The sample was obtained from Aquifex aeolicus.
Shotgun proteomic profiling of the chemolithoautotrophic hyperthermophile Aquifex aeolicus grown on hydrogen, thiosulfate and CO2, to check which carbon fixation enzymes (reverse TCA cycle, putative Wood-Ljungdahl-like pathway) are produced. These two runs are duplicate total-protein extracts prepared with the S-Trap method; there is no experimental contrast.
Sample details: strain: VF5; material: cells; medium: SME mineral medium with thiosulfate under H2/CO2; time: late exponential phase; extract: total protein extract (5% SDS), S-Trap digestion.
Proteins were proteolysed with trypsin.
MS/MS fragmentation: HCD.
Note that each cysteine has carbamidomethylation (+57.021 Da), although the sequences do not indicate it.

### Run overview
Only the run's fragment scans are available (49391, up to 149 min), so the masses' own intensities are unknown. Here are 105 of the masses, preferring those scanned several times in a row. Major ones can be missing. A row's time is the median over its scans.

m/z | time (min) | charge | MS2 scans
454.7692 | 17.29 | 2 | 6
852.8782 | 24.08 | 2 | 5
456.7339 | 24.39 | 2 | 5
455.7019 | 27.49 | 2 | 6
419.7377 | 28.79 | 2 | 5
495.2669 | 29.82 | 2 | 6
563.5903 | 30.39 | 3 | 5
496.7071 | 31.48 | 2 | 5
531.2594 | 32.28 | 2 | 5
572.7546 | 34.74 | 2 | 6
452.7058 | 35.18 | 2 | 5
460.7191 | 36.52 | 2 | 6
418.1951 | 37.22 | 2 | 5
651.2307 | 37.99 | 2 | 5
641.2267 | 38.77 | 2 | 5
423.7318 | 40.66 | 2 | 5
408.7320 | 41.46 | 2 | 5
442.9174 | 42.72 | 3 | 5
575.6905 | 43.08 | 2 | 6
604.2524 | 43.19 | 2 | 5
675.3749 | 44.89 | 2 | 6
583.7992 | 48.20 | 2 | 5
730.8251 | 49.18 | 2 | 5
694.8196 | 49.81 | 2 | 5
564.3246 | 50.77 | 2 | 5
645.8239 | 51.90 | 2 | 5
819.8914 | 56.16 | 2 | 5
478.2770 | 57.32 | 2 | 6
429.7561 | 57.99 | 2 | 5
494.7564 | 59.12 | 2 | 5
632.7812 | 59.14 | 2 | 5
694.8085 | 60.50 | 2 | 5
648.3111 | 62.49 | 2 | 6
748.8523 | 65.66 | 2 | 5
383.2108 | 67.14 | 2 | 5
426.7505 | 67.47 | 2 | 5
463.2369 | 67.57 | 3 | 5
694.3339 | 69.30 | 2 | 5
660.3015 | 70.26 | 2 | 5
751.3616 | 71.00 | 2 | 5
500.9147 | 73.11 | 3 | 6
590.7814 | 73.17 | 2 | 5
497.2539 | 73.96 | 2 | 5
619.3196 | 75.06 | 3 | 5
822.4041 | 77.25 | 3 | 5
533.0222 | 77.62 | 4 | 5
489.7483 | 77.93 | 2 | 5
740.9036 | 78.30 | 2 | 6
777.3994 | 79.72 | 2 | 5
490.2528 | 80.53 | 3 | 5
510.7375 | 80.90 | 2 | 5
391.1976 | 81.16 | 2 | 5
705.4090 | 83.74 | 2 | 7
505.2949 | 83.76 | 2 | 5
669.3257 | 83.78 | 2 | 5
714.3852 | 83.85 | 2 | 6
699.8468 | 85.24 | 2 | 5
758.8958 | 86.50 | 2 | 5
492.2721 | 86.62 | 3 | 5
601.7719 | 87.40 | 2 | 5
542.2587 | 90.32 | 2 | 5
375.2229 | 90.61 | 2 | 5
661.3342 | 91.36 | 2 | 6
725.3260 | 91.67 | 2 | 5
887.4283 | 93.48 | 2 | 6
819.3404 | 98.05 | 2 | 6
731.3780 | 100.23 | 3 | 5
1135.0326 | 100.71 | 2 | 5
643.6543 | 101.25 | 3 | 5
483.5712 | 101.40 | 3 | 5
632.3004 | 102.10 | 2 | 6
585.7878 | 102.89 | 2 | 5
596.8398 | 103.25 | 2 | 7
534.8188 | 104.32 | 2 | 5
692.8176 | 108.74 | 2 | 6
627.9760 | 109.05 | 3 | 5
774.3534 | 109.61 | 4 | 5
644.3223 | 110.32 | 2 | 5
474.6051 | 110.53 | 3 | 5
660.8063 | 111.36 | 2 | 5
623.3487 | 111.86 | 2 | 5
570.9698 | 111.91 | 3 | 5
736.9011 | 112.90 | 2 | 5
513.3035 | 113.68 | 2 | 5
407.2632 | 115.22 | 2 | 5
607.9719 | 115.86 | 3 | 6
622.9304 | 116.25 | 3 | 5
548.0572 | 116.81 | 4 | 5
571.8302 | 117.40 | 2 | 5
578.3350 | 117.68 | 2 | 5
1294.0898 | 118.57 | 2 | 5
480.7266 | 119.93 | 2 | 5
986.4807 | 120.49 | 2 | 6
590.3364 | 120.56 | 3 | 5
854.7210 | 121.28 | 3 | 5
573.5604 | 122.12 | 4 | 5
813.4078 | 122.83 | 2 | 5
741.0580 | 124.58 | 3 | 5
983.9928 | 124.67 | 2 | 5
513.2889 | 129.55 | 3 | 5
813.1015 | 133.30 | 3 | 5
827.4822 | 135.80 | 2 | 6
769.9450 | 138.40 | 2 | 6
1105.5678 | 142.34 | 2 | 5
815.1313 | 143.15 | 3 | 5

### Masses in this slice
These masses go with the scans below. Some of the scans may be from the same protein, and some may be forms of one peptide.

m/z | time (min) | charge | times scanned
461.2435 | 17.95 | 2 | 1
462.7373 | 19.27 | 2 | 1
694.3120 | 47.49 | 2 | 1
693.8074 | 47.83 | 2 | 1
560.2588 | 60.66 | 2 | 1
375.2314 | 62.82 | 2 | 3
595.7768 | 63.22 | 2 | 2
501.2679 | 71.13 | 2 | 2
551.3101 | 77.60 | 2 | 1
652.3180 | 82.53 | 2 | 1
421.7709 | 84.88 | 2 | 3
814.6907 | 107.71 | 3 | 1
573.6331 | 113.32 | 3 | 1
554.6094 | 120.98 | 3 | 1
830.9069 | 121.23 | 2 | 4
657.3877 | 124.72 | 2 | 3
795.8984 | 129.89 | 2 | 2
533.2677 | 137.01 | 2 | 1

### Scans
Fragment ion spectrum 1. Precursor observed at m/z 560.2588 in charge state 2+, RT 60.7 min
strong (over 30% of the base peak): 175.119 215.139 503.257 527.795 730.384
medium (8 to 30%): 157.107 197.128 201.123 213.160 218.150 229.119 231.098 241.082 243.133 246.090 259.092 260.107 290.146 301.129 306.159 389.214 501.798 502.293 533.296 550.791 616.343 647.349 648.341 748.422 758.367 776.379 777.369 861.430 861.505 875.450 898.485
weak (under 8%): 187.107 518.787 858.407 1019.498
Peaks accounted for:
| m/z | ion |
|---|---|
| 175.12 | y_1 |
| 290.15 | y_2 |
| 389.21 | y_3 |
| 503.26 | y_4 |
| 616.34 | y_5 |
| 730.38 | y_6 |
| 861.43 | y_7 |
| 259.09 | b_2 |
| 157.11 | y_1-H2O |
| 241.08 | b_2-H2O |
| 231.10 | a_2 |
Likeliest peptide: EEMNINVDR
P(correct): 99%
Source protein: DUF507 family protein (aq_1752, O67633)

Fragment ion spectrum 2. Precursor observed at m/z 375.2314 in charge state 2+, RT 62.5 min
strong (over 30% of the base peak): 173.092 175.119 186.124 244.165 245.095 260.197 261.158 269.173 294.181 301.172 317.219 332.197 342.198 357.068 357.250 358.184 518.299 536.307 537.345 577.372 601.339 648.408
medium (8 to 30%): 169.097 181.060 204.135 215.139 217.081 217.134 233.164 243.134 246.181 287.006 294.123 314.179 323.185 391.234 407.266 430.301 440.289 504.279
Peaks accounted for:
| m/z | ion |
|---|---|
| 246.18 | y_2 |
| 317.22 | y_3 |
| 430.30 | y_4 |
| 577.37 | y_5 |
| 648.41 | y_6 |
| 173.09 | b_2 |
| 504.28 | b_5 |
| 332.20 | internal AFL |
Likeliest peptide: TAFLAVK
P(correct): 99%
Source protein: DUF507 family protein (aq_1752, O67633)

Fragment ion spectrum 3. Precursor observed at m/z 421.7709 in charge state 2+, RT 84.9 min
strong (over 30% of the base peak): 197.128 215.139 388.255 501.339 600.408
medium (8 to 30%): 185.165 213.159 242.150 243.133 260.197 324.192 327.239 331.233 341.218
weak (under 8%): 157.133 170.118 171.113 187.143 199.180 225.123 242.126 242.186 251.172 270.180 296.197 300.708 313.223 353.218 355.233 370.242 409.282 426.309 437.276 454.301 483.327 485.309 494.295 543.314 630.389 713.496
Peaks accounted for:
| m/z | ion |
|---|---|
| 260.20 | y_2 |
| 331.23 | y_3 |
| 388.26 | y_4 |
| 501.34 | y_5 |
| 251.17 | y_5²⁺ |
| 600.41 | y_6 |
| 300.71 | y_6²⁺ |
| 713.50 | y_7 |
| 243.13 | b_2 |
| 242.19 | y_2-H2O |
| 313.22 | y_3-H2O |
| 370.24 | y_4-H2O |
| 225.12 | b_2-H2O |
| 324.19 | b_3-H2O |
| 437.28 | b_4-H2O |
| 494.30 | b_5-H2O |
| 215.14 | a_2 |
| 171.11 | internal LG |
| 185.17 | internal IV-CO |
| 213.16 | internal IV |
| 242.15 | internal LGA |
| 270.18 | internal VLG |
| 341.22 | internal VLGA |
| 355.23 | internal LGAL |
Likeliest peptide: EIVLGALK
P(correct): 99%
Source protein: DUF507 family protein (aq_1752, O67633)

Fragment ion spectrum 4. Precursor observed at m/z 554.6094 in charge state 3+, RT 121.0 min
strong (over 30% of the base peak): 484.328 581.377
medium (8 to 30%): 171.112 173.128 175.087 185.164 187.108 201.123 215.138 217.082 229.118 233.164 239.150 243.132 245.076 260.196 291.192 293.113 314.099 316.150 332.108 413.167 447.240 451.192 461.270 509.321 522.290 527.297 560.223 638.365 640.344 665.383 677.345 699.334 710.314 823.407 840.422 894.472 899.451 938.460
Peaks accounted for:
| m/z | ion |
|---|---|
| 484.33 | y_4 |
| 581.38 | y_5 |
| 291.19 | y_5²⁺ |
| 245.08 | b_2 |
| 332.11 | b_3 |
| 560.22 | b_5 |
| 314.10 | b_3-H2O |
| 413.17 | b_4-H2O |
| 217.08 | a_2 |
| 316.15 | internal ESV |
Likeliest peptide: DESVEIYEDPPVIR via the M+1 peak
P(correct): 85%
Source protein: DUF507 family protein (aq_1752, O67633)

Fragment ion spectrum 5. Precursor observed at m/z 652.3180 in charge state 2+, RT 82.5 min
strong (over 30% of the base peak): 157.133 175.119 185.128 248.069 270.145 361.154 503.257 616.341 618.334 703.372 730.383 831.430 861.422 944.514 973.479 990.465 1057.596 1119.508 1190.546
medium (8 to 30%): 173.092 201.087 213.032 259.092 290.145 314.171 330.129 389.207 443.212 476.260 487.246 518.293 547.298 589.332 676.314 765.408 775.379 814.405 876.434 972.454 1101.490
Compared with scan 1, this peptide measures about 184.12 Da heavier. The peaks in common include scan 1's y_1, y_2, y_4, y_5, y_6 and y_7. Moved by the same mass: that scan's b_2 to 443.21 (b_4 here).
Peaks accounted for:
| m/z | ion |
|---|---|
| 175.12 | y_1 |
| 290.15 | y_2 |
| 503.26 | y_4 |
| 616.34 | y_5 |
| 730.38 | y_6 |
| 861.42 | y_7 |
| 990.47 | y_8 |
| 1119.51 | y_9 |
| 1190.55 | y_10 |
| 185.13 | b_2 |
| 314.17 | b_3 |
| 443.21 | b_4 |
| 972.45 | y_8-H2O |
| 1101.49 | y_9-H2O |
| 157.13 | a_2 |
| 173.09 | internal AE-CO |
| 201.09 | internal AE |
| 259.09 | internal EE |
| 330.13 | internal AEE |
Likeliest peptide: LAEEMNINVDR
P(correct): 99%
Source protein: DUF507 family protein (aq_1752, O67633)

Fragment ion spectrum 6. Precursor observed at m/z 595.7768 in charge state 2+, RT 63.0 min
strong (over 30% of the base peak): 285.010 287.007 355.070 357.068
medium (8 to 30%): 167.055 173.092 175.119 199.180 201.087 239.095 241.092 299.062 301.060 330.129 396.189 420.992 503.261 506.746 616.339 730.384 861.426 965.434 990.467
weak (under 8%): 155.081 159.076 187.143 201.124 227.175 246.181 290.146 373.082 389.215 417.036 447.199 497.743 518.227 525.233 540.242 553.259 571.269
Relative to scan 1, this peptide measures about 71.04 Da heavier. The peaks in common include scan 1's y_1, y_2, y_3, y_4, y_5, y_6 and y_7. Shifted by that mass: scan 1's b_2 to 330.13 (b_3 here).
Peaks accounted for:
| m/z | ion |
|---|---|
| 175.12 | y_1 |
| 290.15 | y_2 |
| 389.22 | y_3 |
| 503.26 | y_4 |
| 616.34 | y_5 |
| 730.38 | y_6 |
| 861.43 | y_7 |
| 990.47 | y_8 |
| 201.09 | b_2 |
| 330.13 | b_3 |
| 173.09 | a_2 |
Likeliest peptide: AEEMNINVDR
P(correct): 99%
Source protein: DUF507 family protein (aq_1752, O67633)

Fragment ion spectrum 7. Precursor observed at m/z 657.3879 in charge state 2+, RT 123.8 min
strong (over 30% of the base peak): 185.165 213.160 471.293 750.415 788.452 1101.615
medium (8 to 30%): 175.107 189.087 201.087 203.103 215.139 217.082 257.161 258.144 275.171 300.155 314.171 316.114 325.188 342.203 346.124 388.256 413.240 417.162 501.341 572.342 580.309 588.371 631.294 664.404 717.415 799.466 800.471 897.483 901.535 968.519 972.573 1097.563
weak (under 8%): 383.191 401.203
Peaks accounted for:
| m/z | ion |
|---|---|
| 275.17 | y_2 |
| 388.26 | y_3 |
| 501.34 | y_4 |
| 588.37 | y_5 |
| 717.42 | y_6 |
| 788.45 | y_7 |
| 901.54 | y_8 |
| 972.57 | y_9 |
| 1101.62 | y_10 |
| 213.16 | b_2 |
| 342.20 | b_3 |
| 413.24 | b_4 |
| 257.16 | y_2-H2O |
| 258.14 | y_2-NH3 |
| 185.17 | a_2 |
| 189.09 | internal ES-CO |
| 201.09 | internal EA |
| 217.08 | internal ES |
| 300.16 | internal VEA |
| 314.17 | internal EAI |
| 401.20 | internal IAES |
Likeliest peptide: LVEAIAESIIQK
P(correct): 99%
Source protein: DUF507 family protein (aq_1752, O67633)
Apparently also in the isolation window: TTGEEILCTYNLTPVQK [z=3] - b_2 203.10, y_4 471.29, y_5 572.34, b_6 631.29, y_7 799.47

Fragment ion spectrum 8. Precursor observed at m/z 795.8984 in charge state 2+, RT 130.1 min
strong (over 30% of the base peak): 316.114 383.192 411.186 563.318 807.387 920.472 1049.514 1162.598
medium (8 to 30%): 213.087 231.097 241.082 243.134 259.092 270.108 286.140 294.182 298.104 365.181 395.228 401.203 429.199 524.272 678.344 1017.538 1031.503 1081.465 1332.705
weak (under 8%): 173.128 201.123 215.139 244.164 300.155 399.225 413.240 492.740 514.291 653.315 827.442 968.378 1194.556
Peaks accounted for:
| m/z | ion |
|---|---|
| 294.18 | y_2 |
| 395.23 | y_3 |
| 563.32 | y_5 |
| 678.34 | y_6 |
| 807.39 | y_7 |
| 920.47 | y_8 |
| 1049.51 | y_9 |
| 1162.60 | y_10 |
| 1332.71 | y_12 |
| 259.09 | b_2 |
| 316.11 | b_3 |
| 429.20 | b_4 |
| 1031.50 | y_9-H2O |
| 241.08 | b_2-H2O |
| 298.10 | b_3-H2O |
| 411.19 | b_4-H2O |
| 524.27 | b_5-H2O |
| 653.32 | b_6-H2O |
| 231.10 | a_2 |
| 401.20 | a_4 |
| 213.09 | internal DP |
| 215.14 | internal LE-CO |
| 243.13 | internal LE |
| 300.16 | internal EGI |
| 413.24 | internal EGIL |
Likeliest peptide: EEGILELEDPATFK
P(correct): 99%
Source protein: DUF507 family protein (aq_1752, O67633)

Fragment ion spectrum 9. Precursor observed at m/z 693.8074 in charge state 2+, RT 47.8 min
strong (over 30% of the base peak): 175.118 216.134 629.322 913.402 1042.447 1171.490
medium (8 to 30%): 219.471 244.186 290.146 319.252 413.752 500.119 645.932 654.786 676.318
Peaks accounted for:
| m/z | ion |
|---|---|
| 913.40 | y_7 |
| 1042.45 | y_8 |
| 1171.49 | y_9 |
| 216.13 | b_2 |
Likeliest peptide: SKEETFEEMEK
P(correct): 85%
Source protein: Uncharacterized protein aq_1900 (aq_1900, O67738)

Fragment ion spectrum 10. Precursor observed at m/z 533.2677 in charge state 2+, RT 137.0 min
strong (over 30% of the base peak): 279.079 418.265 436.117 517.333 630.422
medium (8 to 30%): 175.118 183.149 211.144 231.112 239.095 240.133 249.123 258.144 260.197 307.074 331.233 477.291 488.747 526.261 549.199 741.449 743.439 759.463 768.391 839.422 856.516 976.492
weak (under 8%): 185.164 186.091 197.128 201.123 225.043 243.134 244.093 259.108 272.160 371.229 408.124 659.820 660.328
Peaks accounted for: no assignments
Likeliest peptide: unassigned

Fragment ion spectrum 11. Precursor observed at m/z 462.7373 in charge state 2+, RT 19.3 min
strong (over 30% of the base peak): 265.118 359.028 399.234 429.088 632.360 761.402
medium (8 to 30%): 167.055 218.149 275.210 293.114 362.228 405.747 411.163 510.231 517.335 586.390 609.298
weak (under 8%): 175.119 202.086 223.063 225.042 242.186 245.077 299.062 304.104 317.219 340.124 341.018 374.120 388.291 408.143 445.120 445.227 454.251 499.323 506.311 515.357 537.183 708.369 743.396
Peaks accounted for:
| m/z | ion |
|---|---|
| 275.21 | y_2 |
| 388.29 | y_3 |
| 517.34 | y_4 |
| 632.36 | y_5 |
| 761.40 | y_6 |
| 293.11 | b_2 |
| 408.14 | b_3 |
| 537.18 | b_4 |
| 499.32 | y_4-H2O |
| 743.40 | y_6-H2O |
| 265.12 | a_2 |
| 374.12 | internal EDE |
Likeliest peptide: YEDELKK
P(correct): 98%
Source protein: DUF507 family protein (aq_1752, O67633)

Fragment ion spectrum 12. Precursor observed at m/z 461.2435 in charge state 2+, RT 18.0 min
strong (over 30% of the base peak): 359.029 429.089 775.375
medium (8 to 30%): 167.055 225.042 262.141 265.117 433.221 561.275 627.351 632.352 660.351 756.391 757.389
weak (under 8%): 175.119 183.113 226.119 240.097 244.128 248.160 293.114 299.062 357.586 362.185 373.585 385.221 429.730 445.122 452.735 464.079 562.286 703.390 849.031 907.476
Peaks accounted for:
| m/z | ion |
|---|---|
| 262.14 | y_2 |
| 433.22 | b_3 |
| 561.28 | b_4 |
| 660.35 | b_5 |
| 775.38 | b_6 |
| 244.13 | y_2-H2O |
| 632.35 | a_5 |
| 452.74 | precursor-NH3²⁺ |
Likeliest peptide: RFEQVDK
P(correct): 65%
Source protein: Uncharacterized protein aq_1900 (aq_1900, O67738) (or a close relative), if the peptide is right

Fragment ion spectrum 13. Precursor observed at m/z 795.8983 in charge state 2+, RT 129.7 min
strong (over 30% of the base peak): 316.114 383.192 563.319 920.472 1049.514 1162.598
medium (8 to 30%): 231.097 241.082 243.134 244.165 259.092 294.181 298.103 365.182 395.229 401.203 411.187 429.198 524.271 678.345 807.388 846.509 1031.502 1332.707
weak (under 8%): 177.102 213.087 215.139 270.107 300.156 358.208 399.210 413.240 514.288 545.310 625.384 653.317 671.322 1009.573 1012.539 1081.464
Same precursor as scan 8 and at about the same time. Shared peaks include that scan's y_3, y_5, y_6, y_7, y_8, y_9, y_10 and y_12.
Peaks accounted for:
| m/z | ion |
|---|---|
| 294.18 | y_2 |
| 395.23 | y_3 |
| 563.32 | y_5 |
| 678.35 | y_6 |
| 807.39 | y_7 |
| 920.47 | y_8 |
| 1049.51 | y_9 |
| 1162.60 | y_10 |
| 1332.71 | y_12 |
| 259.09 | b_2 |
| 316.11 | b_3 |
| 429.20 | b_4 |
| 671.32 | b_6 |
| 545.31 | y_5-H2O |
| 1031.50 | y_9-H2O |
| 241.08 | b_2-H2O |
| 298.10 | b_3-H2O |
| 411.19 | b_4-H2O |
| 524.27 | b_5-H2O |
| 653.32 | b_6-H2O |
| 231.10 | a_2 |
| 401.20 | a_4 |
| 213.09 | internal DP |
| 215.14 | internal LE-CO |
| 243.13 | internal LE |
| 300.16 | internal EGI |
| 413.24 | internal EGIL |
Likeliest peptide: EEGILELEDPATFK
P(correct): 99%
Source protein: DUF507 family protein (aq_1752, O67633)

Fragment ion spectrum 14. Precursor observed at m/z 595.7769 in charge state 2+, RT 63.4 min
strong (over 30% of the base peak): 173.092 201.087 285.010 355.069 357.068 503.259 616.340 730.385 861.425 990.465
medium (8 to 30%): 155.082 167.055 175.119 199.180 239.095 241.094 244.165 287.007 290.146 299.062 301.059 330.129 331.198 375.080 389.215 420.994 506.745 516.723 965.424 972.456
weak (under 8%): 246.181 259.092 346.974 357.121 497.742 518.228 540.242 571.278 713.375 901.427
Same precursor as scan 6 and at about the same time. The peaks in common include that scan's y_1, y_2, y_3, y_4, y_5, y_6, y_7 and y_8.
Peaks accounted for:
| m/z | ion |
|---|---|
| 175.12 | y_1 |
| 290.15 | y_2 |
| 389.22 | y_3 |
| 503.26 | y_4 |
| 616.34 | y_5 |
| 730.39 | y_6 |
| 861.43 | y_7 |
| 990.47 | y_8 |
| 201.09 | b_2 |
| 330.13 | b_3 |
| 972.46 | y_8-H2O |
| 173.09 | a_2 |
| 259.09 | internal EE |
Likeliest peptide: AEEMNINVDR
P(correct): 99%
Source protein: DUF507 family protein (aq_1752, O67633)

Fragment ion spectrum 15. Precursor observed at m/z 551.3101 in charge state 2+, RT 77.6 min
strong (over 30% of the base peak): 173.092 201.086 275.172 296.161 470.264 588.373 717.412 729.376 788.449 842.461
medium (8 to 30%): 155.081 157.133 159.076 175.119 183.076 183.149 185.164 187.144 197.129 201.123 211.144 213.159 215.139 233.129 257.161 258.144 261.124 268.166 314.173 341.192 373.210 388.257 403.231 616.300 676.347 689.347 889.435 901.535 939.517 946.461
Compared with scan 7, this peptide measures about 212.16 Da lighter. The peaks in common include scan 7's y_2, y_3, y_5, y_6, y_7 and y_8. Shifted by that mass: that scan's b_4 to 201.09 (b_2 here).
Peaks accounted for:
| m/z | ion |
|---|---|
| 275.17 | y_2 |
| 388.26 | y_3 |
| 588.37 | y_5 |
| 717.41 | y_6 |
| 788.45 | y_7 |
| 901.54 | y_8 |
| 201.09 | b_2 |
| 314.17 | b_3 |
| 257.16 | y_2-H2O |
| 258.14 | y_2-NH3 |
| 183.08 | b_2-H2O |
| 296.16 | b_3-H2O |
| 173.09 | a_2 |
| 201.12 | internal SI |
Likeliest peptide: EAIAESIIQK
P(correct): 99%
Source protein: DUF507 family protein (aq_1752, O67633)

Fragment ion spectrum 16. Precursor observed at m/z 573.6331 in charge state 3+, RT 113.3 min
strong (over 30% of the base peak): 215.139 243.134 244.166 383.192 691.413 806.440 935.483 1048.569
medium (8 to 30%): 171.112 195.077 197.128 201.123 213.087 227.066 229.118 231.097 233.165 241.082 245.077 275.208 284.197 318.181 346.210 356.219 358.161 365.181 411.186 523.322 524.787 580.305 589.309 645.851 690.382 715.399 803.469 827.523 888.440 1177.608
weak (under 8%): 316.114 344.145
Against scan 8, this peptide measures about 128.10 Da heavier. Recurring here: that scan's b_3. Shifted by that mass: that scan's y_3 to 523.32 (y_4 here), y_5 to 691.41 (y_6 here), y_6 to 806.44 (y_7 here), y_7 to 935.48 (y_8 here), y_8 to 1048.57 (y_9 here).
Peaks accounted for:
| m/z | ion |
|---|---|
| 275.21 | y_2 |
| 523.32 | y_4 |
| 691.41 | y_6 |
| 346.21 | y_6²⁺ |
| 806.44 | y_7 |
| 935.48 | y_8 |
| 1048.57 | y_9 |
| 524.79 | y_9²⁺ |
| 1177.61 | y_10 |
| 589.31 | y_10²⁺ |
| 645.85 | y_11²⁺ |
| 316.11 | b_3 |
| 580.31 | y_10-H2O²⁺ |
| 241.08 | b_2-H2O |
| 411.19 | b_4-H2O |
| 231.10 | a_2 |
| 171.11 | internal GI |
| 213.09 | internal DP |
| 215.14 | internal LE-CO |
| 227.07 | internal ED-H2O |
| 243.13 | internal LE |
| 245.08 | internal ED |
| 284.20 | internal GIL |
| 356.22 | internal ILE |
| 358.16 | internal LED |
Likeliest peptide: EEGILELEDPATFKK
P(correct): 99%
Source protein: DUF507 family protein (aq_1752, O67633)

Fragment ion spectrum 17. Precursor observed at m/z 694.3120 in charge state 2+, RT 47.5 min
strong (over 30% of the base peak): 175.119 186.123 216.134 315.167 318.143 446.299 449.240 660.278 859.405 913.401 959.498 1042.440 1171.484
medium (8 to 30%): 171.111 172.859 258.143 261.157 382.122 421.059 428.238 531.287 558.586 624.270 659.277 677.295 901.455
Peaks accounted for:
| m/z | ion |
|---|---|
| 913.40 | y_7 |
| 1042.44 | y_8 |
| 1171.48 | y_9 |
| 216.13 | b_2 |
| 258.14 | y_2-H2O |
Likeliest peptide: SKEETFEEMEK via the M+1 peak
P(correct): 75%
Source protein: Uncharacterized protein aq_1900 (aq_1900, O67738), if the peptide is right

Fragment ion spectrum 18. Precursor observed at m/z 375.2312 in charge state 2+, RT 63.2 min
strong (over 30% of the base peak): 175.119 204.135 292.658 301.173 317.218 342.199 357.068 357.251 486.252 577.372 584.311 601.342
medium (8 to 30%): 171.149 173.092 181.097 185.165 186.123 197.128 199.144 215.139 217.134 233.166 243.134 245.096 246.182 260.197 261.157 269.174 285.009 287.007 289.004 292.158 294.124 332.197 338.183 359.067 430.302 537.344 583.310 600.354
Same precursor as scan 2. Shared peaks include that scan's b_2, y_2, y_3, y_4 and y_5.
Peaks accounted for:
| m/z | ion |
|---|---|
| 246.18 | y_2 |
| 317.22 | y_3 |
| 430.30 | y_4 |
| 577.37 | y_5 |
| 173.09 | b_2 |
Likeliest peptide: TAFLAVK
P(correct): 90%
Source protein: DUF507 family protein (aq_1752, O67633)

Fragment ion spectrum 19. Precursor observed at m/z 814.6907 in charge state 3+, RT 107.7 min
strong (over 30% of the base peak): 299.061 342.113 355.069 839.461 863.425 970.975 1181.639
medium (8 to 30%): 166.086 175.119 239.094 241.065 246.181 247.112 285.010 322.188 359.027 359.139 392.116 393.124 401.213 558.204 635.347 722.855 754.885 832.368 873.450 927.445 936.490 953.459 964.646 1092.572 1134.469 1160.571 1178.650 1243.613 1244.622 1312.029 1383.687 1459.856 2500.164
Peaks accounted for: no assignments
Likeliest peptide: unassigned

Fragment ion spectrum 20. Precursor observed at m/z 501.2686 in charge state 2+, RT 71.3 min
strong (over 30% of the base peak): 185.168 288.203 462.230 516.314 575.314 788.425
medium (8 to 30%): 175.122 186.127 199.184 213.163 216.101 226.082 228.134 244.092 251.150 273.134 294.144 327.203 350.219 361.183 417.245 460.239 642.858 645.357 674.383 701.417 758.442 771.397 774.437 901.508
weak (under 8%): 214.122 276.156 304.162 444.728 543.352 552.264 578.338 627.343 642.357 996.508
Peaks accounted for:
| m/z | ion |
|---|---|
| 304.16 | y_2 |
| 417.25 | y_3 |
| 516.31 | y_4 |
| 645.36 | y_5 |
| 758.44 | y_6 |
| 244.09 | b_2 |
| 627.34 | y_5-H2O |
| 226.08 | b_2-H2O |
Likeliest peptide: ENLEVLER
P(correct): 99%
Source protein: DUF507 family protein (aq_1752, O67633)

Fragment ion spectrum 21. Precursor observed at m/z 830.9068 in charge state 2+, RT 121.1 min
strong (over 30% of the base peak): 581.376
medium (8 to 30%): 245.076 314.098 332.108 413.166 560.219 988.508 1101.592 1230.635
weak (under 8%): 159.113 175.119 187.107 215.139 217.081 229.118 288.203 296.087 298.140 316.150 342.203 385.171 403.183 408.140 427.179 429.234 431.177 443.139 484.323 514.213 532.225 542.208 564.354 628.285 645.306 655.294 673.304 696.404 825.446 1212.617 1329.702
Peaks accounted for:
| m/z | ion |
|---|---|
| 175.12 | y_1 |
| 288.20 | y_2 |
| 484.32 | y_4 |
| 581.38 | y_5 |
| 696.40 | y_6 |
| 825.45 | y_7 |
| 988.51 | y_8 |
| 1101.59 | y_9 |
| 1230.64 | y_10 |
| 1329.70 | y_11 |
| 245.08 | b_2 |
| 332.11 | b_3 |
| 431.18 | b_4 |
| 560.22 | b_5 |
| 673.30 | b_6 |
| 564.35 | y_5-NH3 |
| 1212.62 | y_10-H2O |
| 314.10 | b_3-H2O |
| 413.17 | b_4-H2O |
| 542.21 | b_5-H2O |
| 655.29 | b_6-H2O |
| 217.08 | a_2 |
| 403.18 | a_4 |
| 532.23 | a_5 |
| 645.31 | a_6 |
| 159.11 | internal SV-CO |
| 187.11 | internal SV |
| 229.12 | internal VE |
| 298.14 | internal ESV-H2O |
| 316.15 | internal ESV |
| 342.20 | internal VEI |
| 408.14 | internal YED |
| 429.23 | internal SVEI |
Likeliest peptide: DESVEIYEDPPVIR
P(correct): 99%
Source protein: DUF507 family protein (aq_1752, O67633)

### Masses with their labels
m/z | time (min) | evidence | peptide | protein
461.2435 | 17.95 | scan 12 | RFEQVDK (uncertain) | aq_1900 (or a close relative), if the peptide is right
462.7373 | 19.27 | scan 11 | YEDELKK | DUF507 family protein (O67633)
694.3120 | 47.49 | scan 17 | SKEETFEEMEK via the M+1 peak (uncertain) | aq_1900, if the peptide is right
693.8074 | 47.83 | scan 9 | SKEETFEEMEK | aq_1900
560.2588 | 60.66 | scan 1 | EEMNINVDR | DUF507 family protein (O67633)
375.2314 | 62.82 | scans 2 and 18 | TAFLAVK | DUF507 family protein (O67633)
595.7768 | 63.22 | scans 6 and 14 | AEEMNINVDR | DUF507 family protein (O67633)
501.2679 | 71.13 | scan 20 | ENLEVLER | DUF507 family protein (O67633)
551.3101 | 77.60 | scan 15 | EAIAESIIQK | DUF507 family protein (O67633)
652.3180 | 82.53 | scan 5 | LAEEMNINVDR | DUF507 family protein (O67633)
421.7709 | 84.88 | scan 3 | EIVLGALK | DUF507 family protein (O67633)
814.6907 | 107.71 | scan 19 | unassigned | -
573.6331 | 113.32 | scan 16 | EEGILELEDPATFKK | DUF507 family protein (O67633)
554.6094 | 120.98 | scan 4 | DESVEIYEDPPVIR via the M+1 peak | DUF507 family protein (O67633)
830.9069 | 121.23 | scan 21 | DESVEIYEDPPVIR | DUF507 family protein (O67633)
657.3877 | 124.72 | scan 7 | LVEAIAESIIQK | DUF507 family protein (O67633)
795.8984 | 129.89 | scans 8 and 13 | EEGILELEDPATFK | DUF507 family protein (O67633)
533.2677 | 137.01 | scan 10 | unassigned | -

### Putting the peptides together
- Scans 1, 2, 3, 4, 5, 6, 7, 8, 11, 13, 14, 15, 16, 18, 20 and 21: 12 peptides of DUF507 family protein (aq_1752, O67633). These scans cover residues 7-18, 22-36, 62-69, 76-82, 85-95, 113-126, 131-138 and 173-179 of its 183 residues.